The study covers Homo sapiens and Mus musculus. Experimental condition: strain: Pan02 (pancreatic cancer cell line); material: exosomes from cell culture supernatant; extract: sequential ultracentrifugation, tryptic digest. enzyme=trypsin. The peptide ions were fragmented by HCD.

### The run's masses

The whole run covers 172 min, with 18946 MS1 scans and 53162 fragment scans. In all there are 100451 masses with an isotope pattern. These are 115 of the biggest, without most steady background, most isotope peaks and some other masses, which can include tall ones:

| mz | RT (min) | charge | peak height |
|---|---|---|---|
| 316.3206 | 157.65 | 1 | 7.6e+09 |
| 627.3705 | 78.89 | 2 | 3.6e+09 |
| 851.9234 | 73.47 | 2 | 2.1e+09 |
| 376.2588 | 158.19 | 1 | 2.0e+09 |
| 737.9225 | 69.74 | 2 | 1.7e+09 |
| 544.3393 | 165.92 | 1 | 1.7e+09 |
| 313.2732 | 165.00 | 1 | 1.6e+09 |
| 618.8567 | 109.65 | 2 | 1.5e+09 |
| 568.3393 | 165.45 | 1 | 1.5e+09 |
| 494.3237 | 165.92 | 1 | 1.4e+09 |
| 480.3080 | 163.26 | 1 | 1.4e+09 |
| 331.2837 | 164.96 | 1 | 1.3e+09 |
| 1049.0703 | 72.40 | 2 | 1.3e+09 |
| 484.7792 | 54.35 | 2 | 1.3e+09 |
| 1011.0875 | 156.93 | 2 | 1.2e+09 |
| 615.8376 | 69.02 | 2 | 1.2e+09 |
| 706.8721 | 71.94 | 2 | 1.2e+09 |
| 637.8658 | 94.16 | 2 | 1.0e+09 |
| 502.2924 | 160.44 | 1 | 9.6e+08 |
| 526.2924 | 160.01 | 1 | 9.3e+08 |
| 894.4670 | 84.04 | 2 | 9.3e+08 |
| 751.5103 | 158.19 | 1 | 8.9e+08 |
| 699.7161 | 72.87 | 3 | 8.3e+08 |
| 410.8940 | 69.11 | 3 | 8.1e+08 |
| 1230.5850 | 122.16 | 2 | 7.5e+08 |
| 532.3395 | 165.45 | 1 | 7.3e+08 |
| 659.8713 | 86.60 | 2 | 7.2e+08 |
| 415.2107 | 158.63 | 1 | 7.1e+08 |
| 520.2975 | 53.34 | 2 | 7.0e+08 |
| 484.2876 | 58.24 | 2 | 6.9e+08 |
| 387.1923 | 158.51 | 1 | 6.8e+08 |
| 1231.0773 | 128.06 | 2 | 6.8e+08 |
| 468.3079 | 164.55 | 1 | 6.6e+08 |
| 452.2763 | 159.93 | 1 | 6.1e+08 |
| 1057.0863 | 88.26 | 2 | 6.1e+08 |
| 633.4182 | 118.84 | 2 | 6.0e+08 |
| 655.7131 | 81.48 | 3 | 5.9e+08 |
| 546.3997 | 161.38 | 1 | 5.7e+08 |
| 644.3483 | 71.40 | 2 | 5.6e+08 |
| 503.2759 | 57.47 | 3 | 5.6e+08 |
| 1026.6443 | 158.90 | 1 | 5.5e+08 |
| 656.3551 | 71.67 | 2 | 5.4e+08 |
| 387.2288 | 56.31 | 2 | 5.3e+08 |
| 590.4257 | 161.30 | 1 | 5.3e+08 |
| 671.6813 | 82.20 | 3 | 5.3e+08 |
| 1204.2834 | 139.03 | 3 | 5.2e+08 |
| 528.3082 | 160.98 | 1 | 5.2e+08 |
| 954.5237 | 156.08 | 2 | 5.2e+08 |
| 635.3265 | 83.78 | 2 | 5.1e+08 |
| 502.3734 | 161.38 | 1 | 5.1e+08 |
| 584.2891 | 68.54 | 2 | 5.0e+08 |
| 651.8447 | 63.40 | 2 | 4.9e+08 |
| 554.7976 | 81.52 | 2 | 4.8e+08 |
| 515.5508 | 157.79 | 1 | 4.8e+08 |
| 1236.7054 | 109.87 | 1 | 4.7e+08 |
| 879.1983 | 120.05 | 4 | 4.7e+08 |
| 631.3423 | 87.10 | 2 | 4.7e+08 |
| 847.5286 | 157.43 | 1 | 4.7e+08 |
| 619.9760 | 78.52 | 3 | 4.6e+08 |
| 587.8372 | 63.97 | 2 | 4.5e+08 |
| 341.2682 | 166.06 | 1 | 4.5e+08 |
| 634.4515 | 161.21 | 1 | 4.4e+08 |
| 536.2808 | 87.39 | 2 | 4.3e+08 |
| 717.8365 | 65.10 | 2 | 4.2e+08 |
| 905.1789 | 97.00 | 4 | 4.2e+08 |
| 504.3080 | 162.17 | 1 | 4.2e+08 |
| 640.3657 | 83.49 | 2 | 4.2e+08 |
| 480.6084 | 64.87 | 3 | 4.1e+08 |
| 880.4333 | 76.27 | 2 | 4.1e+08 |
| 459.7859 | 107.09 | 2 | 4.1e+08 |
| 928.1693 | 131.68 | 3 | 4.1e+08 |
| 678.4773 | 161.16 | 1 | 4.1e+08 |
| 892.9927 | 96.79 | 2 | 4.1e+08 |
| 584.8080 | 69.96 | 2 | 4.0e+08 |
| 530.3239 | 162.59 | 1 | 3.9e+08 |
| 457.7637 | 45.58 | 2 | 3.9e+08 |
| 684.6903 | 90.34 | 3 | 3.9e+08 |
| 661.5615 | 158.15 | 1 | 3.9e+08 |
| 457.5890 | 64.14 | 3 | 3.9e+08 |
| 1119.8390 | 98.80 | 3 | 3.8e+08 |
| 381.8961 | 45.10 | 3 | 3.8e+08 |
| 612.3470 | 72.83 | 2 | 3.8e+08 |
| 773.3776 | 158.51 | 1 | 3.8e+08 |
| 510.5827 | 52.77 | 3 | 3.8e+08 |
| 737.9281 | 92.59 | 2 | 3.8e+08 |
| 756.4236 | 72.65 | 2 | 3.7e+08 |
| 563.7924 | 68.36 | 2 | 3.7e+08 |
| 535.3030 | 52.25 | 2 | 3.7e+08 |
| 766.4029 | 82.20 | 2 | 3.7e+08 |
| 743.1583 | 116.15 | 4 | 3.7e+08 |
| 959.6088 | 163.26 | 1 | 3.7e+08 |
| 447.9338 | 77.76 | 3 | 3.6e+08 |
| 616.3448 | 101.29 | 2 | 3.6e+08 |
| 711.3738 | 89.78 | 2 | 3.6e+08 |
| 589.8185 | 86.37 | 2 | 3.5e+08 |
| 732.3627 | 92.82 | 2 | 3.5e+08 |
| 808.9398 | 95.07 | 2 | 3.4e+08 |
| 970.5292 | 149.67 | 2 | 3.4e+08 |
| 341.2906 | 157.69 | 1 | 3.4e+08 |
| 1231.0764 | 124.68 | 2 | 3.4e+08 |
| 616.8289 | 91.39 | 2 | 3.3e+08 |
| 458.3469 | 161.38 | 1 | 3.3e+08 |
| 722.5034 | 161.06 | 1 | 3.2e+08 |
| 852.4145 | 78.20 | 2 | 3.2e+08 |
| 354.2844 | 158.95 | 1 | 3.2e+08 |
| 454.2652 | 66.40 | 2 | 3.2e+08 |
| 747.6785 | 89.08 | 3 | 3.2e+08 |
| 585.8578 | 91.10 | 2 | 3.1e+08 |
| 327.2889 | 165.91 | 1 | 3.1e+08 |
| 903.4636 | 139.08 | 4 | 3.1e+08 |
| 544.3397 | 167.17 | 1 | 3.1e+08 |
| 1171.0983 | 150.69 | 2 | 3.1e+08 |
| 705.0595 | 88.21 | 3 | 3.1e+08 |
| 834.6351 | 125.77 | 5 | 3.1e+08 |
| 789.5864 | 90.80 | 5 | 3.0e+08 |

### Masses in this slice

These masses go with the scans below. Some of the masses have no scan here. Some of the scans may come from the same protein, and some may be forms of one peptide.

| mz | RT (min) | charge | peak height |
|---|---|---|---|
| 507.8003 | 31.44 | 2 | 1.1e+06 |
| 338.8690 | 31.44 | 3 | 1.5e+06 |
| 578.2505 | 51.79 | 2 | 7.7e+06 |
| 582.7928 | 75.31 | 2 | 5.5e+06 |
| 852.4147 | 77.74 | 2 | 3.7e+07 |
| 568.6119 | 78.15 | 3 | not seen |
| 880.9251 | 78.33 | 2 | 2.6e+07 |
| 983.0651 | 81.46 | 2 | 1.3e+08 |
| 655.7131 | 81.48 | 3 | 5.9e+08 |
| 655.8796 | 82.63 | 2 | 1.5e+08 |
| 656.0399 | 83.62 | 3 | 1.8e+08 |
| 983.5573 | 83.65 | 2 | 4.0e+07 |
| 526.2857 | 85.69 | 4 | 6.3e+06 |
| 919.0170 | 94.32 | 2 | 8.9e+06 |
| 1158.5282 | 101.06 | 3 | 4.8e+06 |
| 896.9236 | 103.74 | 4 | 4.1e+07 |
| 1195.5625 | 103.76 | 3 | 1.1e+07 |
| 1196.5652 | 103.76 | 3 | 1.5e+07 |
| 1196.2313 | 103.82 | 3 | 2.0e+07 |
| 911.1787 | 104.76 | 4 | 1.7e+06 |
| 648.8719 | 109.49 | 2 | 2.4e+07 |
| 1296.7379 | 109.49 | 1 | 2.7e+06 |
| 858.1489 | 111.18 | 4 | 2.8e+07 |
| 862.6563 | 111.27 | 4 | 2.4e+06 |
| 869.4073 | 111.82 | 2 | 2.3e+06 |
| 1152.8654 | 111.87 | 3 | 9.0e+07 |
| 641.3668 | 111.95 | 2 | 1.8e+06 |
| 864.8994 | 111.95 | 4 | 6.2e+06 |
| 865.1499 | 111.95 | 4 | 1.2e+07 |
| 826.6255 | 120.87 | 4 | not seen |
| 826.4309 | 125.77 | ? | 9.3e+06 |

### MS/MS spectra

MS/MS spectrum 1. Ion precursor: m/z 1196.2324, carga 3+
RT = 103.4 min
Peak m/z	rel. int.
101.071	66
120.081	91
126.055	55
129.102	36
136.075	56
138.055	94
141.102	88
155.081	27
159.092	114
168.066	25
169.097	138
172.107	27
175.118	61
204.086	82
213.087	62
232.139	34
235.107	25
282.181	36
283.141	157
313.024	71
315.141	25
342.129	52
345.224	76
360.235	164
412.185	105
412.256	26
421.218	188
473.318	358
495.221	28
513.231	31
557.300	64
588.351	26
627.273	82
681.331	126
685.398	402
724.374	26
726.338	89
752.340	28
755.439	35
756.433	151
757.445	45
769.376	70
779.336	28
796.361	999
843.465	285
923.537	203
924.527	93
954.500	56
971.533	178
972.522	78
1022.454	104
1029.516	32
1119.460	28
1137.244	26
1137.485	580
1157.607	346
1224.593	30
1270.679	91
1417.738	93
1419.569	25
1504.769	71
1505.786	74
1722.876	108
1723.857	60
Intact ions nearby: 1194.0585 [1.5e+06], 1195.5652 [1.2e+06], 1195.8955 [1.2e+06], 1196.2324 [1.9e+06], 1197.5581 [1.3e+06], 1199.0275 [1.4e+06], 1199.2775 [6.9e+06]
Top hit: RYTPYDPEDPGQETNVSMSFIWQSAPDIGRK picked at isotope +2
Probability: 0.99
Also possible: none found
From: Gag-Pol polyprotein (A0A240FAT1)
Peak assignments:
immonium Q	101.071
immonium F	120.081
y1-18	129.102
immonium Y	136.075
internal AP-28	141.102
internal PG	155.081
immonium W	159.092
internal AP	169.097
y3-17^2+	172.107
internal DP	213.087
internal SF	235.107
internal PGQ	283.141
internal DPE	342.129
y3	360.235
internal PGQE	412.185
b3	421.218
y4	473.318
internal PGQET	513.231
y5	588.351
internal PGQETN	627.273
b5	681.331
y6	685.398
y7	756.433
b6-17	779.336
b6	796.361
y8	843.465
y9-17	954.500
y9	971.533
b8	1022.454
b9-18	1119.460
b9	1137.485
y10	1157.607
y22^2+	1224.593
y11	1270.679
y12	1417.738
y13	1504.769
y15	1722.876

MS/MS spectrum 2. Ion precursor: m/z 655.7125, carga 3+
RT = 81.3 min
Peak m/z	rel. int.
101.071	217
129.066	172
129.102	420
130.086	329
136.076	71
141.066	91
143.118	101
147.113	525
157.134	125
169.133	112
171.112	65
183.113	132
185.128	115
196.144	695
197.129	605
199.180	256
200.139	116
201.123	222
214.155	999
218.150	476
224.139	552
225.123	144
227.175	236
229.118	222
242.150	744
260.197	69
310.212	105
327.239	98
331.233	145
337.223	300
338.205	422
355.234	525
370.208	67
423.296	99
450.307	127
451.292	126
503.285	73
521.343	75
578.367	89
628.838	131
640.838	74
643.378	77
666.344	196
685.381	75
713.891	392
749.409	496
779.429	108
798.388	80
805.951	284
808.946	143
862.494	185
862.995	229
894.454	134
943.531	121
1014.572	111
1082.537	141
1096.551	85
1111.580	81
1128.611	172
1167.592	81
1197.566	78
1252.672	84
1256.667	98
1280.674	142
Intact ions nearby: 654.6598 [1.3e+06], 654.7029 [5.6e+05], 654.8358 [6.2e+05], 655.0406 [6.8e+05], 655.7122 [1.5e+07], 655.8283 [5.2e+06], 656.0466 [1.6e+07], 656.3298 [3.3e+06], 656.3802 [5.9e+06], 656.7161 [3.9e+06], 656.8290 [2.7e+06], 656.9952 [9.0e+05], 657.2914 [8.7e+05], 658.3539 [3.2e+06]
Top hit: QLLLAGLQNAGRSPTNLAK
Probability: 0.99
Also possible: none found
From: Gag-Pol polyprotein (A0A240FAT1)
Peak assignments:
a1	101.071
internal AG	129.066
y1-18	129.102
y1-17	130.086
internal GL-28	143.118
y1	147.113
internal LA-28	157.134
internal GL	171.112
internal LA	185.128
internal LL-28	199.180
y2-18	200.139
y2-17	201.123
a2	214.155
y2	218.150
b2-18	224.139
b2-17	225.123
internal LL	227.175
b2	242.150
a3	327.239
y3	331.233
b3-18	337.223
b3-17	338.205
b3	355.234
internal AGLQ	370.208
b4-18	450.307
b4-17	451.292
b5-18	521.343
b6-18	578.367
y12^2+	628.838
y6	643.378
y13^2+	685.381
y14^2+	713.891
y15^2+	749.409
y16^2+	805.951
b16-18^2+	808.946
y17^2+	862.494
y17^2+ isotope	862.995
y9	943.531
y10	1014.572
y11-17	1111.580
y11	1128.611
y12	1256.667
Likely also present: LDSTDIYNELK (2+), giving b2 229.118, y2 260.197, y4 503.285, y5 666.344, y6 779.429, y7 894.454, y9 1082.537, y10 1197.566

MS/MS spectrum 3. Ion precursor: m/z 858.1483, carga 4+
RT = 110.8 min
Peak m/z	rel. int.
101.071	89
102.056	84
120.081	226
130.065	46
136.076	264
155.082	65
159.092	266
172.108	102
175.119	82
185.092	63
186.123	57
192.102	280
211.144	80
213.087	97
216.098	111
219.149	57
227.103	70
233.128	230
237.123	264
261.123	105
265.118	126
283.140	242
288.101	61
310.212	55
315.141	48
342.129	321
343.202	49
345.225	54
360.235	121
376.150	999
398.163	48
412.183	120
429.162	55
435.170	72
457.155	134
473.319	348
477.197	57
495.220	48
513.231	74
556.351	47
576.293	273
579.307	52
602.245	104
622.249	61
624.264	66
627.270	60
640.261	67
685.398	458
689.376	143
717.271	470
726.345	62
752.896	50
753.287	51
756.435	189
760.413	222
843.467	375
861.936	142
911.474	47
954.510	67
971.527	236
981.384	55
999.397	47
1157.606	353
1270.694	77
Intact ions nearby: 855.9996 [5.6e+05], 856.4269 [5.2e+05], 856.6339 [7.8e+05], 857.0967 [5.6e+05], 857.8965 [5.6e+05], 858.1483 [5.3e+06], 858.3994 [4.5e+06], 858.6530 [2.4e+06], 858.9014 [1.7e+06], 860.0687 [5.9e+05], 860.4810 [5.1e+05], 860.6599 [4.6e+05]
Top hit: YTPYDPEDPGQETNVSMSFIWQSAPDIGRK picked at isotope +1
Probability: 0.85
Also possible: none found
From: Gag-Pol polyprotein (A0A240FAT1)
Peak assignments:
immonium Q	101.071
immonium E	102.056
immonium F	120.081
immonium Y	136.076
internal PG	155.082
immonium W	159.092
y3-17^2+	172.108
internal DP-28	185.092
internal DP	213.087
internal TN	216.098
internal PE	227.103
internal PY-28	233.128
a2	237.123
internal PY	261.123
b2	265.118
internal PGQ	283.140
internal DPE	342.129
y6^2+	343.202
y3	360.235
internal PYD	376.150
internal PGQE	412.183
internal DPED	457.155
y4	473.319
internal TPYD	477.197
internal PGQET	513.231
y10^2+	579.307
internal PYDPE	602.245
b5-18	622.249
internal PEDPGQ	624.264
internal PGQETN	627.270
b5	640.261
y6	685.398
internal PYDPED	717.271
y13^2+	752.896
y7	756.435
y8	843.467
y15^2+	861.936
y16^2+	911.474
y9	971.527
b8	981.384
y10	1157.606
y11	1270.694

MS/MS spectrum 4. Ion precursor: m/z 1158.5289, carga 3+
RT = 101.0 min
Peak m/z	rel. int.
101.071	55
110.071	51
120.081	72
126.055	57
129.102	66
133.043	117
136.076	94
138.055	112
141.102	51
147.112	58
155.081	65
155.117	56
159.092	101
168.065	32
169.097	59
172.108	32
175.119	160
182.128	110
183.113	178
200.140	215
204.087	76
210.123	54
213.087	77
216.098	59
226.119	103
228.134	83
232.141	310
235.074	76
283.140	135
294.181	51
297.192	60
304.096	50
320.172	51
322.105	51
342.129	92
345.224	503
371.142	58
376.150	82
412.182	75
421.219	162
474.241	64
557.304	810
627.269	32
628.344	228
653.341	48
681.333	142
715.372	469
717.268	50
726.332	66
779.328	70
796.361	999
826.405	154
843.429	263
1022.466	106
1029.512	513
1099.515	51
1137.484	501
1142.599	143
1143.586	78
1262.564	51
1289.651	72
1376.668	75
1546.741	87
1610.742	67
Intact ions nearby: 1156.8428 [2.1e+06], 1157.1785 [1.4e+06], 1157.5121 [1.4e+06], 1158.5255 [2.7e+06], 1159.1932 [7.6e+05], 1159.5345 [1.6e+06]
Top hit: RYTPYDPEDPGQETNVSM(+15.99)SFIWQSAPDIGR picked at isotope +1
Probability: 0.80
Also possible: RYTPYDPEDP(+15.99)GQETNVSMSFIWQSAPDIGR picked at isotope +1 [0.10]
The site of the modification is ambiguous.
From: Gag-Pol polyprotein (A0A240FAT1)
Peak assignments for the leading candidate:
immonium Q	101.071
immonium F	120.081
immonium Y	136.076
internal AP-28	141.102
internal PG	155.081
immonium W	159.092
internal AP	169.097
y1	175.119
internal DP	213.087
internal TN	216.098
y2	232.141
internal SM(+15.99)	235.074
internal PGQ	283.140
internal SM(+15.99)S-18	304.096
b2	320.172
internal SM(+15.99)S	322.105
internal DPE	342.129
y3	345.224
internal PYD	376.150
internal PGQE	412.182
b3	421.219
y5	557.304
internal PGQETN	627.269
y6	628.344
a5	653.341
b5	681.333
y7	715.372
internal PYDPED	717.268
b6-17	779.328
b6	796.361
y8-17	826.405
y8	843.429
b8	1022.466
y9	1029.512
b9	1137.484
y10	1142.599
y11	1289.651

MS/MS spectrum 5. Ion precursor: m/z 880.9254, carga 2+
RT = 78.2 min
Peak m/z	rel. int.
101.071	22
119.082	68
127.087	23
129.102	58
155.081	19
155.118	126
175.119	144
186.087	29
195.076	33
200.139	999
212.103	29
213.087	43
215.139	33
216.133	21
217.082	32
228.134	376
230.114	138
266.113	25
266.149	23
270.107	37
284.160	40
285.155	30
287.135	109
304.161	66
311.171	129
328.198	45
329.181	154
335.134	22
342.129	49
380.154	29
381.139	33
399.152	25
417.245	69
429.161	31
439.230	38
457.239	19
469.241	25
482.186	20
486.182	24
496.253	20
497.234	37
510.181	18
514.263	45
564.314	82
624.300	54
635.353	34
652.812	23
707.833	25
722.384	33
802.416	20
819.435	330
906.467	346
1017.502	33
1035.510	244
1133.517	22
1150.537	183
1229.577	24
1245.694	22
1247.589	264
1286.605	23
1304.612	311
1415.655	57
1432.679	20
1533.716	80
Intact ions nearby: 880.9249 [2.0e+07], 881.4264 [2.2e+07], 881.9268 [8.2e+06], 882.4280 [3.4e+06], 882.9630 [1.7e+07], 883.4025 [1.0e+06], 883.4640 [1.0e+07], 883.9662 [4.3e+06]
Top hit: (+57.02)-GITQGPDESPSAFLER
Probability: 0.60
Also possible: none found
From: Gag-Pol polyprotein (A0A240FAT1), if the peptide is right
Peak assignments:
immonium Q	101.071
internal GP-28	127.087
internal GP	155.081
y1	175.119
internal QG	186.087
a2	200.139
internal TQ-18	212.103
internal PD	213.087
internal IT	215.139
internal ES	217.082
b2	228.134
internal TQ	230.114
internal GPD	270.107
y2-17	287.135
y2	304.161
b3-18	311.171
b3	329.181
internal PDE	342.129
internal GPDE	399.152
y3	417.245
internal PDES	429.161
b4-18	439.230
b4	457.239
b5-18	496.253
b5-17	497.234
b5	514.263
y4	564.314
y11^2+	624.300
y5	635.353
y12^2+	652.812
y13-18^2+	707.833
y6	722.384
y7-17	802.416
y7	819.435
y8	906.467
y9-18	1017.502
y9	1035.510
y10-17	1133.517
y10	1150.537
y11-18	1229.577
y11	1247.589
y12-18	1286.605
y12	1304.612
y13-17	1415.655
y13	1432.679
y14	1533.716

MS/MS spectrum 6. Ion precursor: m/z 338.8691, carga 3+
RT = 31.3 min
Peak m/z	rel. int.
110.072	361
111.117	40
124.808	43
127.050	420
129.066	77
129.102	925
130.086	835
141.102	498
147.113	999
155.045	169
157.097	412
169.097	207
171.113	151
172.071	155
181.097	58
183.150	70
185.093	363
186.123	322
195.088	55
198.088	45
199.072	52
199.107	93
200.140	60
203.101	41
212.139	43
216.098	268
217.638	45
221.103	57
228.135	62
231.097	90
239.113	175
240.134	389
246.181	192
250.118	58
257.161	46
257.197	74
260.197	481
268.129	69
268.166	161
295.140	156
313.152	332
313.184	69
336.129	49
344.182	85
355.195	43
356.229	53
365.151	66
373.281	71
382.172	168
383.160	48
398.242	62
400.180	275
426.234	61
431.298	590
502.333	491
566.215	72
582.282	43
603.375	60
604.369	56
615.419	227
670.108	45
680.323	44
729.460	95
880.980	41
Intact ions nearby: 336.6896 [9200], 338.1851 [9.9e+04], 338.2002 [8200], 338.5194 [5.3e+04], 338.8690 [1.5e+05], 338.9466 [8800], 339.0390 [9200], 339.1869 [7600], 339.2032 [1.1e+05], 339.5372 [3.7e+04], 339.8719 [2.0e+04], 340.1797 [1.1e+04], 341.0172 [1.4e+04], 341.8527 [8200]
Top hit: SPTNLAK(+57.02)VK
Probability: 0.90
Also possible: none found
From: Gag-Pol polyprotein (A0A240FAT1)
Peak assignments:
y1-18	129.102
y1-17	130.086
y1	147.113
a2	157.097
internal PT-28	171.113
internal PT-18	181.097
b2	185.093
internal TN-18	198.088
internal PT	199.107
internal NL-28	200.140
internal TN	216.098
internal NL	228.135
y2	246.181
internal AK(+57.02)	257.161
b3-18	268.129
internal PTN-18	295.140
internal PTN	313.152
internal AK(+57.02)V	356.229
b4-18	382.172
b4-17	383.160
b4	400.180
b8-17^2+	426.234
y3	431.298
y4	502.333
y5	615.419
y6	729.460

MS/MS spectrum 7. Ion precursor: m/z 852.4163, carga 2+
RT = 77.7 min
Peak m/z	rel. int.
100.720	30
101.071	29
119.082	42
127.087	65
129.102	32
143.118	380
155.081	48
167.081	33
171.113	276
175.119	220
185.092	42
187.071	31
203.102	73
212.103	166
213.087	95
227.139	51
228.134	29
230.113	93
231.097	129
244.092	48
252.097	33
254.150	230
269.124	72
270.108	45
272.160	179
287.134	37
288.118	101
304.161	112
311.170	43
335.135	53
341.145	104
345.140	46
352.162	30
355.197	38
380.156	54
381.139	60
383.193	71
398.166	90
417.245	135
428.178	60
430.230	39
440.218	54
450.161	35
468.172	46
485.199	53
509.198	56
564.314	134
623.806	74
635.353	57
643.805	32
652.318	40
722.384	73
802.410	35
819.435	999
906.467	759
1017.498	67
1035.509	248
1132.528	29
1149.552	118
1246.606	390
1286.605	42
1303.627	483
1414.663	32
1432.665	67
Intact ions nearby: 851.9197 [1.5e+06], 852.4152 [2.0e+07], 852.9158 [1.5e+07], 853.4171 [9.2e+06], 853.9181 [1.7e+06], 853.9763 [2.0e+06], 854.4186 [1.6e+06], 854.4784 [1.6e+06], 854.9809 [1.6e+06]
Top hit: GITQGPNESPSAFLER picked at isotope +1
Probability: 0.90
Also possible: none found
From: a variant or close relative of Gag-Pol polyprotein (A0A240FAT1)
Peak assignments:
immonium Q	101.071
internal GP-28	127.087
a2	143.118
internal GP	155.081
internal SP-18	167.081
b2	171.113
y1	175.119
internal SP	185.092
internal PN	212.103
internal TQ	230.113
internal NE	244.092
b3-18	254.150
internal GPN	269.124
b3	272.160
y2-17	287.134
y2	304.161
internal PNE	341.145
b4-17	383.193
internal GPNE	398.166
y3	417.245
internal PNES	428.178
b5-17	440.218
y4	564.314
y11^2+	623.806
y5	635.353
y12-17^2+	643.805
y12^2+	652.318
y6	722.384
y7-17	802.410
y7	819.435
y8	906.467
y9-18	1017.498
y9	1035.509
y10-17	1132.528
y10	1149.552
y11	1246.606
b13	1286.605
y12	1303.627
y13-17	1414.663

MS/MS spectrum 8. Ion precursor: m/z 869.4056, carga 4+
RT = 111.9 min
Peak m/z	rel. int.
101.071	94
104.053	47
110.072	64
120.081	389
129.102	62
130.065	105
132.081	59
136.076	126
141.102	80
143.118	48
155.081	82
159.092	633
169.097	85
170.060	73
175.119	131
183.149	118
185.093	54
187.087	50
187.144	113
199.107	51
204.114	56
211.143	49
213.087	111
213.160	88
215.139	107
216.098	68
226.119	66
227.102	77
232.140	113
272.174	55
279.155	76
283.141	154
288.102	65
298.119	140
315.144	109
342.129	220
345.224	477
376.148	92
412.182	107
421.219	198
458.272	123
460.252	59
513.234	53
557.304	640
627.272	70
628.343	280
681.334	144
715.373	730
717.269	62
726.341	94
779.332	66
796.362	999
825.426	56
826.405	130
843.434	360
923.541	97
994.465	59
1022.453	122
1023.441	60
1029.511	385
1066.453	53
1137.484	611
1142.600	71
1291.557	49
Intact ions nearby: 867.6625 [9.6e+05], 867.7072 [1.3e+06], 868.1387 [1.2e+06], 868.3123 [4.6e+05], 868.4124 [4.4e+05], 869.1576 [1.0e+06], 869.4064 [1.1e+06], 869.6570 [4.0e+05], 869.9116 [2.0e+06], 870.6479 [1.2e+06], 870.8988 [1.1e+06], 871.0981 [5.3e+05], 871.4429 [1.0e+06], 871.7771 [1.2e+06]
Top hit: RYTPYDPEDPGQETNVSM(+15.99)SFIWQSAPDIGR picked at isotope +2
Probability: 0.75
Also possible: RYTPYDPEDP(+15.99)GQETNVSMSFIWQSAPDIGR picked at isotope +2 [0.10]
The site of the modification is ambiguous.
From: Gag-Pol polyprotein (A0A240FAT1)
Peak assignments for the leading candidate:
immonium Q	101.071
immonium M	104.053
immonium F	120.081
immonium Y	136.076
internal AP-28	141.102
internal PG	155.081
immonium W	159.092
internal AP	169.097
y1	175.119
internal DP-28	185.093
internal TP	199.107
internal DP	213.087
internal TN	216.098
internal PE	227.102
y2	232.140
y5^2+	279.155
internal PGQ	283.141
internal WQ	315.144
internal DPE	342.129
y3	345.224
internal PYD	376.148
internal PGQE	412.182
b3	421.219
y4	460.252
internal PGQET	513.234
y5	557.304
internal PGQETN	627.272
y6	628.343
b5	681.334
y7	715.373
internal PYDPED	717.269
b6-17	779.332
b6	796.362
y8-18	825.426
y8-17	826.405
y8	843.434
a8	994.465
b8	1022.453
y9	1029.511
b9	1137.484
y10	1142.600
b11	1291.557

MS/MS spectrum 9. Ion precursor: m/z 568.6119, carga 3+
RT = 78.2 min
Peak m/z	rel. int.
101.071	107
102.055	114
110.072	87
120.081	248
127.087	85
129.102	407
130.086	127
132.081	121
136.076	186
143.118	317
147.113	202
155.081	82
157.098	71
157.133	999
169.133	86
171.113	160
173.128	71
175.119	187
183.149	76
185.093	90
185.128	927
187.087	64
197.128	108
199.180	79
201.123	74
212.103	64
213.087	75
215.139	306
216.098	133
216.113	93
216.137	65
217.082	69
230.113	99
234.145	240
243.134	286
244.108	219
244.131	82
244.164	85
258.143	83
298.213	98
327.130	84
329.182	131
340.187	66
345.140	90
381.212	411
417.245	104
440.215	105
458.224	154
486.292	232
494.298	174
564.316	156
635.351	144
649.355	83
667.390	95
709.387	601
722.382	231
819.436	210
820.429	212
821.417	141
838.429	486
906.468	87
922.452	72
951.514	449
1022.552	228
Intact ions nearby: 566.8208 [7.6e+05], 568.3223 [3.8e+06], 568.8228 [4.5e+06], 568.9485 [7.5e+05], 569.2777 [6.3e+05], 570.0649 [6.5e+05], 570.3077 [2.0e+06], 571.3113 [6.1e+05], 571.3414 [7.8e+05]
Top hit: GITQGPDESPSAFLER
Probability: 0.99
Also possible: none found
From: Gag-Pol polyprotein (A0A240FAT1)
Peak assignments:
immonium Q	101.071
immonium E	102.055
immonium F	120.081
a2	143.118
b2	171.113
y1	175.119
a3	244.164
y3	417.245
b5-17	440.215
y4	564.316
y5	635.351
y6	722.382
y7	819.436
y8	906.468

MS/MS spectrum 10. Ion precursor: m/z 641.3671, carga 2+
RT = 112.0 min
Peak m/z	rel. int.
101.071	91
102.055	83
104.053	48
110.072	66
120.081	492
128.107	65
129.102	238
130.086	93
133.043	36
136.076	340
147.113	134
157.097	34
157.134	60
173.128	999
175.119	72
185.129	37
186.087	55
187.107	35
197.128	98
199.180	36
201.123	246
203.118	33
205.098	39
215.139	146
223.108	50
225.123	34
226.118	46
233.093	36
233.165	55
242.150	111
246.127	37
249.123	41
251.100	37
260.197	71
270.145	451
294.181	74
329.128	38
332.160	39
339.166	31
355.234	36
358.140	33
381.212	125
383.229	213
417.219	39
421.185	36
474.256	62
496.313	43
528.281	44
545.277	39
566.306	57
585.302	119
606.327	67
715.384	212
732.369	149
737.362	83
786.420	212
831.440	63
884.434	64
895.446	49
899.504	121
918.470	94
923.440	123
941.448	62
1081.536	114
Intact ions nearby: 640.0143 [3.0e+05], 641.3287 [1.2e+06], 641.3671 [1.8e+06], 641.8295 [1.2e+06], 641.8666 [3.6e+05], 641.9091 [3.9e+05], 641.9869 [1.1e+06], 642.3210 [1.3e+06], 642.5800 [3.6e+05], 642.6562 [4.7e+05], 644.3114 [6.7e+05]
Top hit: (+27.99)-QLLLAGLQNAGR
Probability: 0.90
Also possible: none found
From: Gag-Pol polyprotein (A0A240FAT1)
Peak assignments:
immonium Q	101.071
y1	175.119
a2	242.150
b2	270.145
a3	355.234
b3	383.229
y4	417.219
b4	496.313
y5	545.277
y7	715.384
y8	786.420
y9	899.504

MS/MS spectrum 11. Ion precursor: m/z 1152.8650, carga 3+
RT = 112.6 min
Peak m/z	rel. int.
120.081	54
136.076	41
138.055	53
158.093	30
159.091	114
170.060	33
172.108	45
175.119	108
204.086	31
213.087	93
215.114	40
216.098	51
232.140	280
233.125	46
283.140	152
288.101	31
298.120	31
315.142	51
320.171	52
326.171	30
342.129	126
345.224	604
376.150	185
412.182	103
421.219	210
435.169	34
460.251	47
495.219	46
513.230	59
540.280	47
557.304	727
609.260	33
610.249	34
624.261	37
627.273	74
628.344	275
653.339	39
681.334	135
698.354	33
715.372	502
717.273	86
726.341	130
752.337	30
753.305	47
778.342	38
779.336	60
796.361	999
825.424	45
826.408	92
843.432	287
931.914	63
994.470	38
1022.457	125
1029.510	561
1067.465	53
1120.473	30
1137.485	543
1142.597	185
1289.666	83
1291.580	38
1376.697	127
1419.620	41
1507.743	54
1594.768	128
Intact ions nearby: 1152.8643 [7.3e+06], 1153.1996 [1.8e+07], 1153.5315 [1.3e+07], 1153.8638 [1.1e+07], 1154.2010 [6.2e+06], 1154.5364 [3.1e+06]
Top hit: RYTPYDPEDPGQETNVSMSFIWQSAPDIGR
Probability: 0.99
Also possible: none found
From: Gag-Pol polyprotein (A0A240FAT1)
Peak assignments:
immonium F	120.081
immonium Y	136.076
y1-17	158.093
immonium W	159.091
y1	175.119
internal DP	213.087
y2-17	215.114
internal TN	216.098
y2	232.140
internal PGQ	283.140
b2	320.171
internal PDI	326.171
internal DPE	342.129
y3	345.224
internal PYD	376.150
internal PGQE	412.182
b3	421.219
y4	460.251
internal PGQET	513.230
y5-17	540.280
y5	557.304
b10-17^2+	609.260
internal PEDPGQ	624.261
internal PGQETN	627.273
y6	628.344
a5	653.339
b5	681.334
y7	715.372
internal PYDPED	717.273
b6-17	779.336
b6	796.361
y8-18	825.424
y8-17	826.408
y8	843.432
b16^2+	931.914
b8	1022.457
y9	1029.510
b9	1137.485
y10	1142.597
y11	1289.666
y12	1376.697
b12	1419.620
y13	1507.743
y14	1594.768

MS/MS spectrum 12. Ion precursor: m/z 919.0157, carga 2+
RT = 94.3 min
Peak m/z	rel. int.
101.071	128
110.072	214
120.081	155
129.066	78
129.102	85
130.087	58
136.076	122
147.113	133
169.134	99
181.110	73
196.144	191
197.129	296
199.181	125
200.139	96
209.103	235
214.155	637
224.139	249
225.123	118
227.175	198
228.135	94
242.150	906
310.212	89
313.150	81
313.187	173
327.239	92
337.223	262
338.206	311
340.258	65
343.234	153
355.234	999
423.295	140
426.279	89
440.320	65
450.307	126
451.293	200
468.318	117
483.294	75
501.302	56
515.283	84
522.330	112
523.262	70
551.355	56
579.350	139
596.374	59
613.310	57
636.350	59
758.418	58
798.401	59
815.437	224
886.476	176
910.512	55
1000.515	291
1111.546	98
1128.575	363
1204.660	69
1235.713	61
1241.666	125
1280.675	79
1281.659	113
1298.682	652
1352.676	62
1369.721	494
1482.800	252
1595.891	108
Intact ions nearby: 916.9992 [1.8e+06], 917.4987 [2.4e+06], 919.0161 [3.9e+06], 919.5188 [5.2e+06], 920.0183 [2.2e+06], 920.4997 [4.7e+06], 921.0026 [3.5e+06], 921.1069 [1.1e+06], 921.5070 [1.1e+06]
Against scan 2, this peptide measures about 128.10 Da lighter. Recurring here: scan 2's b2 and b3. Shifted by that mass: that scan's y6 to 515.283 (y5 here), y9 to 815.437 (y8 here), y10 to 886.476 (y9 here), y11 to 1000.515 (y10 here), y12 to 1128.575 (y11 here).
Top hit: QLLLAGLQNAGRSPTNLA
Probability: 0.99
Also possible: none found
From: Gag-Pol polyprotein (A0A240FAT1)
Peak assignments:
a1	101.071
internal AG	129.066
internal LL-28	199.181
internal NL-28	200.139
a2	214.155
b2-18	224.139
b2-17	225.123
internal LL	227.175
internal NL	228.135
b2	242.150
internal PTN	313.150
a3	327.239
b3-18	337.223
b3-17	338.206
internal LLL	340.258
b3	355.234
a4	440.320
b4-18	450.307
b4-17	451.293
b4	468.318
y5	515.283
b5-17	522.330
b6-17	579.350
b6	596.374
y7	758.418
y8	815.437
y9	886.476
p-17^2+	910.512
y10	1000.515
y11-17	1111.546
y11	1128.575
b12	1235.713
y12	1241.666
y13-18	1280.675
y13-17	1281.659
y13	1298.682
y14	1369.721
y15	1482.800
y16	1595.891

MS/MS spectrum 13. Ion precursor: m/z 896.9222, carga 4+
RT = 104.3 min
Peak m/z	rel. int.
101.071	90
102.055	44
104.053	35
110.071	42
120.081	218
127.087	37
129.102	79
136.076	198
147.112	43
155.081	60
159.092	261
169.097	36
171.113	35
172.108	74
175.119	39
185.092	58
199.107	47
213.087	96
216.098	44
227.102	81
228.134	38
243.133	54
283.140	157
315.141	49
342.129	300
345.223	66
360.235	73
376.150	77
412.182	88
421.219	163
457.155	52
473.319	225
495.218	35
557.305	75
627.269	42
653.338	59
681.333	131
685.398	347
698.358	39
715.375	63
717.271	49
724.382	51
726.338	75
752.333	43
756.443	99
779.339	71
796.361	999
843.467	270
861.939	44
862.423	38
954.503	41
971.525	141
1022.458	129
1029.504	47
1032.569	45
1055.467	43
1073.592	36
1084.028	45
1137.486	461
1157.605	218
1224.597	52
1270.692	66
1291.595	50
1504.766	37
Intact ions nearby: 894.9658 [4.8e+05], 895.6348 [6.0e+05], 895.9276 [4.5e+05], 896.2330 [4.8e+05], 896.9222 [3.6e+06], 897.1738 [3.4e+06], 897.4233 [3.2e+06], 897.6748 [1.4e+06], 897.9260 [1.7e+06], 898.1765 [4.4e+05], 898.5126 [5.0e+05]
Compared with scan 11, the neutral mass is about 128.09 Da heavier. The peaks in common include that scan's b3, b5, b6, b8 and b9. Moved by the same mass: scan 11's y2 to 360.235 (y3 here), y3 to 473.319 (y4 here), y5 to 685.398 (y6 here), y6 to 756.443 (y7 here), y7 to 843.467 (y8 here).
Top hit: RYTPYDPEDPGQETNVSMSFIWQSAPDIGRK
Probability: 0.99
Also possible: none found
From: Gag-Pol polyprotein (A0A240FAT1)
Peak assignments:
immonium Q	101.071
immonium E	102.055
immonium M	104.053
immonium F	120.081
internal PG-28	127.087
y1-18	129.102
immonium Y	136.076
y1	147.112
internal PG	155.081
immonium W	159.092
internal AP	169.097
internal IG	171.113
y3-17^2+	172.108
internal DP-28	185.092
internal TP	199.107
internal DP	213.087
internal TN	216.098
internal PE	227.102
internal PGQ	283.140
internal DPE	342.129
y3	360.235
internal PYD	376.150
internal PGQE	412.182
b3	421.219
internal DPED	457.155
y4	473.319
internal PGQETN	627.269
a5	653.338
b5	681.333
y6	685.398
internal PYDPED	717.271
y7	756.443
b6-17	779.339
b6	796.361
y8	843.467
y15^2+	861.939
y9-17	954.503
y9	971.525
b8	1022.458
b9	1137.486
y10	1157.605
y22^2+	1224.597
y11	1270.692

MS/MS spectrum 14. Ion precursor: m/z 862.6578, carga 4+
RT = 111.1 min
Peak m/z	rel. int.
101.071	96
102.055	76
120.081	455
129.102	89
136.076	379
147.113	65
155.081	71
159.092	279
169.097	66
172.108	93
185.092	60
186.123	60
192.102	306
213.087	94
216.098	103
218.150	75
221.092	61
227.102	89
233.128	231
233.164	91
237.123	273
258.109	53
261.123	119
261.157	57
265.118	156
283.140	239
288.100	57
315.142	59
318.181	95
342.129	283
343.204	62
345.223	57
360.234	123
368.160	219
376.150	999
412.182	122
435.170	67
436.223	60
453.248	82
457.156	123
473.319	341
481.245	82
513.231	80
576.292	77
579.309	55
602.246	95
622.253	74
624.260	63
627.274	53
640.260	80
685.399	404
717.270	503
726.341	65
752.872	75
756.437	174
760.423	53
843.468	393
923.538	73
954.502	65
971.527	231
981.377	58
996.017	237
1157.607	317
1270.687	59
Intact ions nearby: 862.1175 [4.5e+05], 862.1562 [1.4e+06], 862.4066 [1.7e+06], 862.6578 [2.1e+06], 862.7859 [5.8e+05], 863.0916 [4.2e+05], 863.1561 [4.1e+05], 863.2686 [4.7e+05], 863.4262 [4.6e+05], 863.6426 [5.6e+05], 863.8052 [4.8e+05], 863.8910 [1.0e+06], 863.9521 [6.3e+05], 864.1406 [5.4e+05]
Top hit: YTPYDPEDPGQETNVSM(+15.99)SFIWQSAPDIGRK picked at isotope +3
Probability: 0.50
Also possible: YTPYDPEDP(+15.99)GQETNVSMSFIWQSAPDIGRK picked at isotope +3 [0.35]
The site of the modification is ambiguous.
From: Gag-Pol polyprotein (A0A240FAT1)
Peak assignments for the leading candidate:
immonium Q	101.071
immonium E	102.055
immonium F	120.081
y1-18	129.102
immonium Y	136.076
y1	147.113
internal PG	155.081
immonium W	159.092
internal AP	169.097
y3-17^2+	172.108
internal DP-28	185.092
internal DP	213.087
internal TN	216.098
internal PE	227.102
internal PY-28	233.128
a2	237.123
internal QE	258.109
internal PY	261.123
b2	265.118
internal PGQ	283.140
internal WQ	315.142
internal DPE	342.129
y6^2+	343.204
y3	360.234
internal PYD	376.150
internal PGQE	412.182
internal DPED	457.156
y4	473.319
internal PGQET	513.231
y10^2+	579.309
internal PYDPE	602.246
b5-18	622.253
internal PEDPGQ	624.260
internal PGQETN	627.274
b5	640.260
y6	685.399
internal PYDPED	717.270
y7	756.437
y8	843.468
y9-17	954.502
y9	971.527
b8	981.377
y10	1157.607
y11	1270.687

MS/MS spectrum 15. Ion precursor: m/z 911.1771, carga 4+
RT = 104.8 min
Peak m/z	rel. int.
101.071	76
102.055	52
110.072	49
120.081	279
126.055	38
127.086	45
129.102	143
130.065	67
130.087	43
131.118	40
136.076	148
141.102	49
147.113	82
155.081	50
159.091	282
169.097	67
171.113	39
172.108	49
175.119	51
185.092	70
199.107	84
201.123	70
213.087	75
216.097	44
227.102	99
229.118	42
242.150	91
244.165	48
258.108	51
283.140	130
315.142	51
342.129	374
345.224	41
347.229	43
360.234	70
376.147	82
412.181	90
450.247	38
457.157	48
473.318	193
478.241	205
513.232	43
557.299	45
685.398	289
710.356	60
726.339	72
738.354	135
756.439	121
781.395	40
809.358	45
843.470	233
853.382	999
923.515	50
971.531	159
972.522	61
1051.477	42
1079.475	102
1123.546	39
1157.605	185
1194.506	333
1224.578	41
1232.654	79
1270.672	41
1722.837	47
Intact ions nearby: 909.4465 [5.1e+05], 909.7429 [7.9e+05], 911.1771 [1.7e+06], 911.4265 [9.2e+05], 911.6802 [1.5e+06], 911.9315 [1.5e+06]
Compared with scan 13, the neutral mass is about 57.02 Da heavier. The peaks in common include that scan's y3, y4, y6, y7, y8, y9, y10 and y11. Moved by the same mass: that scan's b3 to 478.241, b5 to 738.354, b6 to 853.382, b8 to 1079.475, b9 to 1194.506.
Top hit: (+57.02)-RYTPYDPEDPGQETNVSMSFIWQSAPDIGRK
Probability: 0.70
Also possible: none found
From: Gag-Pol polyprotein (A0A240FAT1), if the peptide is right
Peak assignments:
immonium Q	101.071
immonium E	102.055
immonium F	120.081
internal PG-28	127.086
y1-18	129.102
y1-17	130.087
immonium Y	136.076
internal AP-28	141.102
y1	147.113
internal PG	155.081
immonium W	159.091
internal AP	169.097
internal IG	171.113
y3-17^2+	172.108
internal DP-28	185.092
internal TP	199.107
internal DI-28	201.123
internal DP	213.087
internal TN	216.097
internal PE	227.102
internal DI	229.118
internal QE	258.108
internal PGQ	283.140
internal WQ	315.142
internal DPE	342.129
y3	360.234
internal PYD	376.147
internal PGQE	412.181
a3	450.247
internal DPED	457.157
y4	473.318
b3	478.241
internal PGQET	513.232
y6	685.398
a5	710.356
b5	738.354
y7	756.439
y8	843.470
b6	853.382
y9	971.531
a8	1051.477
b8	1079.475
y10	1157.605
b9	1194.506
y11	1270.672
y15	1722.837

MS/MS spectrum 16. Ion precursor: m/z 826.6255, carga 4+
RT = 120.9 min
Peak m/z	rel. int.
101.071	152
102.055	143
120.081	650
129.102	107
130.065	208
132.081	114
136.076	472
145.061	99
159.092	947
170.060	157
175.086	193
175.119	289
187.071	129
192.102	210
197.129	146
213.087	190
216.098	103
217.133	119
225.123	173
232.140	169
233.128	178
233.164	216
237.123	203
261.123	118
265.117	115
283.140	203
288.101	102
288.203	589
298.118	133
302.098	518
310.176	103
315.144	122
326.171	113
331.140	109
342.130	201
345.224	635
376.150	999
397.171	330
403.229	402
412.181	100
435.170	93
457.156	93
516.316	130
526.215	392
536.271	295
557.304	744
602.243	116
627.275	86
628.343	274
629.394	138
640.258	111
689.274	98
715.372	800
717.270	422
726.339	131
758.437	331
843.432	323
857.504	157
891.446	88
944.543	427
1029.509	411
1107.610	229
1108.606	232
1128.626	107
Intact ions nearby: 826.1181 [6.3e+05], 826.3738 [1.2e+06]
Top hit: YTPYDPEDPGQETNVSMSFIWQSAPDIGR picked at isotope +3
Probability: 0.80
Also possible: YTPYDPEDPGQETN(+0.98)VSMSFIWQSAPDIGR picked at isotope +2 [0.10]
A deamidated peptide is hard to tell from a heavier isotope of the unmodified one.
From: Gag-Pol polyprotein (A0A240FAT1)
Peak assignments for the leading candidate:
immonium Q	101.071
immonium E	102.055
immonium F	120.081
immonium Y	136.076
immonium W	159.092
y1	175.119
y2	232.140
a2	237.123
b2	265.117
internal PGQ	283.140
internal PDI	326.171
internal DPE	342.130
y3	345.224
internal PYD	376.150
internal PGQE	412.181
internal DPED	457.156
y5	557.304
internal PYDPE	602.243
internal PGQETN	627.275
y6	628.343
b5	640.258
y7	715.372
internal PYDPED	717.270
y8	843.432
y9	1029.509

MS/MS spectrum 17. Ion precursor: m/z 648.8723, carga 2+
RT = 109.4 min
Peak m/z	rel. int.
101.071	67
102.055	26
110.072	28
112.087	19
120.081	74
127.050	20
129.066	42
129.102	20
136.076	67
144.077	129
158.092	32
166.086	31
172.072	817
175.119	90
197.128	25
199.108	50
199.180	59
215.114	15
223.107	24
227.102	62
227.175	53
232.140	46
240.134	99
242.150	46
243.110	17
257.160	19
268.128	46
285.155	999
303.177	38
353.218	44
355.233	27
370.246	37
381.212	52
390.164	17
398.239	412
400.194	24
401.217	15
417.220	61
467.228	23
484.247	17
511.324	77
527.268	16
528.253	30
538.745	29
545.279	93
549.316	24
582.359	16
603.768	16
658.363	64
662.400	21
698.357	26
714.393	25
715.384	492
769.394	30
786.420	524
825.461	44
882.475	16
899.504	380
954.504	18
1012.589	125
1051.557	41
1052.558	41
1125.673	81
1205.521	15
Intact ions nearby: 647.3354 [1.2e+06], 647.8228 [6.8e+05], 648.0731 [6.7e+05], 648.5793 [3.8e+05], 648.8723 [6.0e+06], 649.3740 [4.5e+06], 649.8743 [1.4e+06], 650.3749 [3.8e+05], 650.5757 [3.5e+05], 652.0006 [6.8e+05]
Compared with scan 10, this peptide measures about 15.01 Da heavier. The peaks in common include that scan's y1, y4, y5, y7, y8 and y9. Moved by the same mass: scan 10's b2 to 285.155, b3 to 398.239, b4 to 511.324.
Top hit: (+43.01)-QLLLAGLQNAGR
Probability: 0.90
Also possible: none found
From: Gag-Pol polyprotein (A0A240FAT1)
Peak assignments:
immonium Q	101.071
immonium R-17	112.087
internal AG	129.066
a1	144.077
y1-17	158.092
b1	172.072
y1	175.119
internal LL-28	199.180
y2-17	215.114
internal LL	227.175
y2	232.140
internal LQ	242.150
internal QN	243.110
a2	257.160
b2-17	268.128
b2	285.155
y3	303.177
internal LLAG	355.233
a3	370.246
b3-17	381.212
b3	398.239
y4-17	400.194
y4	417.220
b4	511.324
y5-17	528.253
y5	545.279
b5	582.359
y6	658.363
y7-17	698.357
y7	715.384
y8-17	769.394
y8	786.420
y9-17	882.475
y9	899.504
y10	1012.589
y11	1125.673

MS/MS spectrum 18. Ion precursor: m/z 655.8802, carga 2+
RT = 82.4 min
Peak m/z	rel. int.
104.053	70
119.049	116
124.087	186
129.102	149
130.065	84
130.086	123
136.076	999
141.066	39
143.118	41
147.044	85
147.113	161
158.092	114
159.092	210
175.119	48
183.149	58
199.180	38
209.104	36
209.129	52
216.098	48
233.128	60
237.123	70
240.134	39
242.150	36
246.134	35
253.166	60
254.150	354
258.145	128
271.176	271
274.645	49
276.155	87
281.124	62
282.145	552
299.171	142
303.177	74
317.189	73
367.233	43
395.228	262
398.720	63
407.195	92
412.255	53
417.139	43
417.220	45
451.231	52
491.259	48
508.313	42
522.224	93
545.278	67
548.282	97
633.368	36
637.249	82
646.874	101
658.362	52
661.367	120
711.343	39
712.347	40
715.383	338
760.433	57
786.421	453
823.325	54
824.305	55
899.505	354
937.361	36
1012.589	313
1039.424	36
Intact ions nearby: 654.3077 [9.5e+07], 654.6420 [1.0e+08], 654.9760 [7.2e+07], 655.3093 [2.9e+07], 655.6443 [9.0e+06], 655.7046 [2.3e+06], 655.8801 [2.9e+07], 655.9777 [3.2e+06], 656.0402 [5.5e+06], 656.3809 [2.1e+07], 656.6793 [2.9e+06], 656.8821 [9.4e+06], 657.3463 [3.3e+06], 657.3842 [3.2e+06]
Top hit: (+57.02)-QLLLAGLQNAGR
Probability: 0.30
Also possible: none found
From: Gag-Pol polyprotein (A0A240FAT1), if the peptide is right
Peak assignments:
a1	158.092
y1	175.119
internal LQ	242.150
a2	271.176
b2-17	282.145
b2	299.171
y3	303.177
b3-17	395.228
b3	412.255
y4	417.220
b4-17	508.313
y5	545.278
p-18^2+	646.874
y6	658.362
y7	715.383
y8	786.421
y9	899.505
y10	1012.589

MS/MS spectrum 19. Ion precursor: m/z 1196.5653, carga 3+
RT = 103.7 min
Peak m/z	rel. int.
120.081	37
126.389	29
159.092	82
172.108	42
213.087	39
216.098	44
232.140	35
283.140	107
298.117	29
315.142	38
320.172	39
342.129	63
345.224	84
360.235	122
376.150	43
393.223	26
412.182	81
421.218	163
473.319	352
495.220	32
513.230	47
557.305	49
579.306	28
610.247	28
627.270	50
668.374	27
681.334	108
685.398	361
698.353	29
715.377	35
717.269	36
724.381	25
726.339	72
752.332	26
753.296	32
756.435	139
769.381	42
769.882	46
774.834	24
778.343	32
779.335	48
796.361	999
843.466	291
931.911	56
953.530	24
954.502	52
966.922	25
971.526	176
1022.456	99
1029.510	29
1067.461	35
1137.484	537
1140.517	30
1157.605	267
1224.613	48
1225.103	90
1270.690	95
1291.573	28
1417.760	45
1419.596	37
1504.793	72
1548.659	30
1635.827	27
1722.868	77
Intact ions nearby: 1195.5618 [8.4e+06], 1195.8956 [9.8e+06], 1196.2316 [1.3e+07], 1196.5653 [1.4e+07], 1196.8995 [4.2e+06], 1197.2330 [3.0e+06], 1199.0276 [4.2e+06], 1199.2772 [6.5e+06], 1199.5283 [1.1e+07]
Top hit: RYTPYDPEDPGQETNVSMSFIWQSAPDIGRK picked at isotope +3
Probability: 0.99
Also possible: none found
From: Gag-Pol polyprotein (A0A240FAT1)
Peak assignments:
immonium F	120.081
immonium W	159.092
y3-17^2+	172.108
internal DP	213.087
internal TN	216.098
internal PGQ	283.140
b2	320.172
internal DPE	342.129
y3	360.235
internal PYD	376.150
a3	393.223
internal PGQE	412.182
b3	421.218
y4	473.319
internal PGQET	513.230
y10^2+	579.306
internal PGQETN	627.270
y6-17	668.374
b5	681.334
y6	685.398
internal PYDPED	717.269
y7	756.435
b13^2+	774.834
b6-18	778.343
b6-17	779.335
b6	796.361
y8	843.466
b16^2+	931.911
y9-17	954.502
b17-17^2+	966.922
y9	971.526
b8	1022.456
b9	1137.484
y10	1157.605
y11	1270.690
y12	1417.760
y13	1504.793
b13	1548.659
y14	1635.827
y15	1722.868

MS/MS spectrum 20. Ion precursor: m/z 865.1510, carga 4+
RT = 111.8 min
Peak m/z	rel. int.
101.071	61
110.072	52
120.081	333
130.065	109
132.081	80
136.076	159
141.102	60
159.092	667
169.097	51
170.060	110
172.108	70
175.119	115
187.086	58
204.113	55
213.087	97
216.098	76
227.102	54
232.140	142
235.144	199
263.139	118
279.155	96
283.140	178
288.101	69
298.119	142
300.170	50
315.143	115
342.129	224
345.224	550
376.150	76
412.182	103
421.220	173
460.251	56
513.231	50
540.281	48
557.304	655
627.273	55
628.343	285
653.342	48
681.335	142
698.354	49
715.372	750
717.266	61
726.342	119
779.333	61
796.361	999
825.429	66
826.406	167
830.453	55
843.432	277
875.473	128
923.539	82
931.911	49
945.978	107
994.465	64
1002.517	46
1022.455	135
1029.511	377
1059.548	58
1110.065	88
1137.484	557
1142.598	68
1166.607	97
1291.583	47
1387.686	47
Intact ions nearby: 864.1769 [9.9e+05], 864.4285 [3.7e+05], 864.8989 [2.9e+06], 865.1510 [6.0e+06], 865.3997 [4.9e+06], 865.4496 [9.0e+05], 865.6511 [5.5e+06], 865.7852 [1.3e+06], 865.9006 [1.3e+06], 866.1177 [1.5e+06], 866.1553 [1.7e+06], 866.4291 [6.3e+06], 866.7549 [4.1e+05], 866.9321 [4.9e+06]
Top hit: RYTPYDPEDPGQETNVSMSFIWQSAPDIGR picked at isotope +1
Probability: 0.98
Also possible: none found
From: Gag-Pol polyprotein (A0A240FAT1)
Peak assignments:
immonium Q	101.071
immonium F	120.081
immonium Y	136.076
internal AP-28	141.102
immonium W	159.092
internal AP	169.097
y1	175.119
internal DP	213.087
internal TN	216.098
internal PE	227.102
y2	232.140
y5^2+	279.155
internal PGQ	283.140
internal IW	300.170
internal WQ	315.143
internal DPE	342.129
y3	345.224
internal PYD	376.150
internal PGQE	412.182
b3	421.220
y4	460.251
internal PGQET	513.231
y5-17	540.281
y5	557.304
internal PGQETN	627.273
y6	628.343
a5	653.342
b5	681.335
y7	715.372
b6-17	779.333
b6	796.361
y8-18	825.429
y8-17	826.406
y8	843.432
b16^2+	931.911
a8	994.465
b8	1022.455
y9	1029.511
b9	1137.484
y10	1142.598

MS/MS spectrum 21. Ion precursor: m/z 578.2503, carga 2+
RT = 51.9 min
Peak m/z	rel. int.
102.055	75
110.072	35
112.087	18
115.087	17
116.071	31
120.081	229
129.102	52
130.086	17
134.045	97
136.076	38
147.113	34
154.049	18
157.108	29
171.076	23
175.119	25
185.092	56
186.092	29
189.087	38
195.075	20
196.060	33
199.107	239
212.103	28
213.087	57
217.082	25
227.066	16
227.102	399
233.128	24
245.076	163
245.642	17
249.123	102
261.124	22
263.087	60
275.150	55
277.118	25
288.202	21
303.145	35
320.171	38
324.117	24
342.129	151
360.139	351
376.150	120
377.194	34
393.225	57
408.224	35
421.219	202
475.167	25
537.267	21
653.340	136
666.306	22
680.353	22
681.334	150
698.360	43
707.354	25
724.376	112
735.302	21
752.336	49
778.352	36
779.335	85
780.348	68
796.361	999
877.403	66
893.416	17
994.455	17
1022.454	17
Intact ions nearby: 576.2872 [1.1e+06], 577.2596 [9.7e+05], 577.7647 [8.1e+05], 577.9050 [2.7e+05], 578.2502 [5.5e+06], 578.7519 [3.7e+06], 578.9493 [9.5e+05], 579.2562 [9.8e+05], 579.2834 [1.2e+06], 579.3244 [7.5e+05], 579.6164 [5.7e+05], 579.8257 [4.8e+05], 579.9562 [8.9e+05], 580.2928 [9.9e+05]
Relative to scan 11, this peptide measures about 2301.09 Da lighter. Shared peaks include scan 11's b2, b3, b5, b6 and b8.
Top hit: RYTPYDPED
Probability: 0.99
Also possible: none found
From: Gag-Pol polyprotein (A0A240FAT1)
Peak assignments:
immonium E	102.055
immonium R-17	112.087
y1	134.045
immonium Y	136.076
internal DP-28	185.092
internal TP	199.107
internal DP	213.087
internal PE	227.102
internal PY-28	233.128
y2-18	245.076
internal PY	261.124
y2	263.087
b2-17	303.145
b2	320.171
y3-18	342.129
y3	360.139
internal PYD	376.150
a3	393.225
b3	421.219
y4	475.167
a5	653.340
b5	681.334
b6-18	778.352
b6-17	779.335
b6	796.361
b7	893.416
a8	994.455
b8	1022.454

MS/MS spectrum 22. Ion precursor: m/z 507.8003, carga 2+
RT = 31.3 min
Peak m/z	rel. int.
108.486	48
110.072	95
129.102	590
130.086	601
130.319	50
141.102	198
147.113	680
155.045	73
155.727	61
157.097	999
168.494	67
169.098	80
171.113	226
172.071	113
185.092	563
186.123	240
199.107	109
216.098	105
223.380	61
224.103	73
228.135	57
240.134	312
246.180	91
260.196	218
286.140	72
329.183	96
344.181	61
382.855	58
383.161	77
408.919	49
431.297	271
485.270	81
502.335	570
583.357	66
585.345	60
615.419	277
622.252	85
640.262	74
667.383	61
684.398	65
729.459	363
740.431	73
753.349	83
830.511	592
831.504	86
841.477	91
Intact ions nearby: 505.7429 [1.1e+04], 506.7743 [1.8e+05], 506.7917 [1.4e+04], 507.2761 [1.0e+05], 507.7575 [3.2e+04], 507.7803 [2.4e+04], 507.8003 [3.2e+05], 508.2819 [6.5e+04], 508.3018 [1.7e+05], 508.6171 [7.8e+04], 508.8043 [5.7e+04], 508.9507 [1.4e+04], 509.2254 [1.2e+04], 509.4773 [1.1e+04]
Same neutral mass as scan 6, at another charge and at about the same time. Shared peaks include scan 6's b2, y1, y2, y3, y4, y5 and y6.
Top hit: SPTNLAK(+57.02)VK
Probability: 0.90
Also possible: none found
From: Gag-Pol polyprotein (A0A240FAT1)
Peak assignments:
y1-18	129.102
y1-17	130.086
y1	147.113
a2	157.097
internal PT-28	171.113
b2	185.092
internal PT	199.107
internal TN	216.098
internal NL	228.135
y2	246.180
b3	286.140
internal TNL	329.183
b4-17	383.161
y3	431.297
y4	502.335
y5	615.419
y6	729.459
y7	830.511

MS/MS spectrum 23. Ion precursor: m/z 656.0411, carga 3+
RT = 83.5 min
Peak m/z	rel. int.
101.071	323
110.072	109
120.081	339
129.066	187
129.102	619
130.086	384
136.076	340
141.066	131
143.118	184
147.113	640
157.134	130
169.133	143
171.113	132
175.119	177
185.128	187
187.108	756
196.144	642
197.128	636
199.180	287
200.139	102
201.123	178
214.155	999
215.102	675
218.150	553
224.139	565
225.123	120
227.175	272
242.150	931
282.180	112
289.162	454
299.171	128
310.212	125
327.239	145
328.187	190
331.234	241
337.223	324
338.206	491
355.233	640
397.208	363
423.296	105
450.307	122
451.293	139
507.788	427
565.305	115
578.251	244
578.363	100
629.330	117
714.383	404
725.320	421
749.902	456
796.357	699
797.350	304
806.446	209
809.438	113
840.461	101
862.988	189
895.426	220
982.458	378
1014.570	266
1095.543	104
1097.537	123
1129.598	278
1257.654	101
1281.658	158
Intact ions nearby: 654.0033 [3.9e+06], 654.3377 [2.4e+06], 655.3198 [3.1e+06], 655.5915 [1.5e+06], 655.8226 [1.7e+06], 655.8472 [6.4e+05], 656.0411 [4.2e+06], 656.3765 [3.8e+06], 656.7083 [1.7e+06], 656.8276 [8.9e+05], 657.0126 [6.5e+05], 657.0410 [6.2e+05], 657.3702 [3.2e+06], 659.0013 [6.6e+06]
Against scan 2, this peptide measures about 0.99 Da heavier. Recurring here: scan 2's b2, b3, y1, y2, y3 and y10. Shifted by that mass, divided by the ion's charge: that scan's y11 to 1129.598, y12 to 1257.654, y12^2+ to 629.330, y14^2+ to 714.383, y15^2+ to 749.902.
Top hit: QLLLAGLQN(+0.98)AGRSPTNLAK
Probability: 0.98
Also possible: none found
From: Gag-Pol polyprotein (A0A240FAT1)
Peak assignments:
a1	101.071
internal AG	129.066
y1-18	129.102
y1-17	130.086
internal GL-28	143.118
y1	147.113
internal LA-28	157.134
internal GL	171.113
internal LA	185.128
internal LL-28	199.180
y2-18	200.139
y2-17	201.123
a2	214.155
y2	218.150
b2-18	224.139
b2-17	225.123
internal LL	227.175
b2	242.150
internal GLQ	299.171
a3	327.239
y3	331.234
b3-18	337.223
b3-17	338.206
b3	355.233
b4-18	450.307
b4-17	451.293
y10^2+	507.788
y11^2+	565.305
b6-18	578.363
y12^2+	629.330
y14^2+	714.383
y15^2+	749.902
y16^2+	806.446
b16-18^2+	809.438
y17^2+	862.988
y10	1014.570
y11	1129.598
y12	1257.654

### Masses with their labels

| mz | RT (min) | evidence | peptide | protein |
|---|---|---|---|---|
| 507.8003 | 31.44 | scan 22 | SPTNLAK(+57.02)VK | Gag-Pol polyprotein (A0A240FAT1) |
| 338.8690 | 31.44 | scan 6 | SPTNLAK(+57.02)VK | Gag-Pol polyprotein (A0A240FAT1) |
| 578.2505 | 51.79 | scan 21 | RYTPYDPED | Gag-Pol polyprotein (A0A240FAT1) |
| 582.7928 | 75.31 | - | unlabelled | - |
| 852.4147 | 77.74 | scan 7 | GITQGPNESPSAFLER picked at isotope +1 | a variant or close relative of Gag-Pol polyprotein (A0A240FAT1) |
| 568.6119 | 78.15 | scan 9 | GITQGPDESPSAFLER | Gag-Pol polyprotein (A0A240FAT1) |
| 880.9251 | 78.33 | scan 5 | (+57.02)-GITQGPDESPSAFLER (uncertain) | Gag-Pol polyprotein (A0A240FAT1), if the peptide is right |
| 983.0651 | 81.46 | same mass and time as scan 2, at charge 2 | QLLLAGLQNAGRSPTNLAK | Gag-Pol polyprotein (A0A240FAT1) |
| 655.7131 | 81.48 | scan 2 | QLLLAGLQNAGRSPTNLAK | Gag-Pol polyprotein (A0A240FAT1) |
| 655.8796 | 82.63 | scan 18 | (+57.02)-QLLLAGLQNAGR (only a guess) | Gag-Pol polyprotein (A0A240FAT1), if the peptide is right |
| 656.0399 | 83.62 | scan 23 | QLLLAGLQN(+0.98)AGRSPTNLAK | Gag-Pol polyprotein (A0A240FAT1) |
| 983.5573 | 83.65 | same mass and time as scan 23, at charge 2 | QLLLAGLQN(+0.98)AGRSPTNLAK | Gag-Pol polyprotein (A0A240FAT1) |
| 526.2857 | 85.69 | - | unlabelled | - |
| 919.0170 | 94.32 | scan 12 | QLLLAGLQNAGRSPTNLA | Gag-Pol polyprotein (A0A240FAT1) |
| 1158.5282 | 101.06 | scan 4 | RYTPYDPEDPGQETNVSM(+15.99)SFIWQSAPDIGR picked at isotope +1 (site uncertain) | Gag-Pol polyprotein (A0A240FAT1) |
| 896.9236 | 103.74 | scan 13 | RYTPYDPEDPGQETNVSMSFIWQSAPDIGRK | Gag-Pol polyprotein (A0A240FAT1) |
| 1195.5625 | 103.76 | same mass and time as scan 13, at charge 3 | RYTPYDPEDPGQETNVSMSFIWQSAPDIGRK | Gag-Pol polyprotein (A0A240FAT1) |
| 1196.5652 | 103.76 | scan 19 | RYTPYDPEDPGQETNVSMSFIWQSAPDIGRK picked at isotope +3 | Gag-Pol polyprotein (A0A240FAT1) |
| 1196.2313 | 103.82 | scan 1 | RYTPYDPEDPGQETNVSMSFIWQSAPDIGRK picked at isotope +2 | Gag-Pol polyprotein (A0A240FAT1) |
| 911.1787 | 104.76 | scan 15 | (+57.02)-RYTPYDPEDPGQETNVSMSFIWQSAPDIGRK (uncertain) | Gag-Pol polyprotein (A0A240FAT1), if the peptide is right |
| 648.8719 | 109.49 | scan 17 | (+43.01)-QLLLAGLQNAGR | Gag-Pol polyprotein (A0A240FAT1) |
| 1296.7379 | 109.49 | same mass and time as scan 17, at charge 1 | (+43.01)-QLLLAGLQNAGR | Gag-Pol polyprotein (A0A240FAT1) |
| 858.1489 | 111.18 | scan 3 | YTPYDPEDPGQETNVSMSFIWQSAPDIGRK picked at isotope +1 | Gag-Pol polyprotein (A0A240FAT1) |
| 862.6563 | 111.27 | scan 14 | YTPYDPEDPGQETNVSM(+15.99)SFIWQSAPDIGRK picked at isotope +3 (site uncertain) | Gag-Pol polyprotein (A0A240FAT1) |
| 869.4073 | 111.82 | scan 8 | RYTPYDPEDPGQETNVSM(+15.99)SFIWQSAPDIGR picked at isotope +2 (site uncertain) | Gag-Pol polyprotein (A0A240FAT1) |
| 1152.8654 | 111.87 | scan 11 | RYTPYDPEDPGQETNVSMSFIWQSAPDIGR | Gag-Pol polyprotein (A0A240FAT1) |
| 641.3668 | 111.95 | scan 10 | (+27.99)-QLLLAGLQNAGR | Gag-Pol polyprotein (A0A240FAT1) |
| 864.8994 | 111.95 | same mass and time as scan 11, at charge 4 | RYTPYDPEDPGQETNVSMSFIWQSAPDIGR | Gag-Pol polyprotein (A0A240FAT1) |
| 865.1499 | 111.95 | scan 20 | RYTPYDPEDPGQETNVSMSFIWQSAPDIGR picked at isotope +1 | Gag-Pol polyprotein (A0A240FAT1) |
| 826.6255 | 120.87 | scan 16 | YTPYDPEDPGQETNVSMSFIWQSAPDIGR picked at isotope +3 (uncertain) | Gag-Pol polyprotein (A0A240FAT1) |
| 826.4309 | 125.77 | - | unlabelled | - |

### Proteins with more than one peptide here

- Scans 1, 2, 3, 4, 6, 7, 8, 9, 10, 11, 12, 13, 14, 16, 17, 19, 20, 21, 22 and 23: 11 peptides of Gag-Pol polyprotein (A0A240FAT1) or of its close relatives. Scans 5, 15 and 18 may belong here too.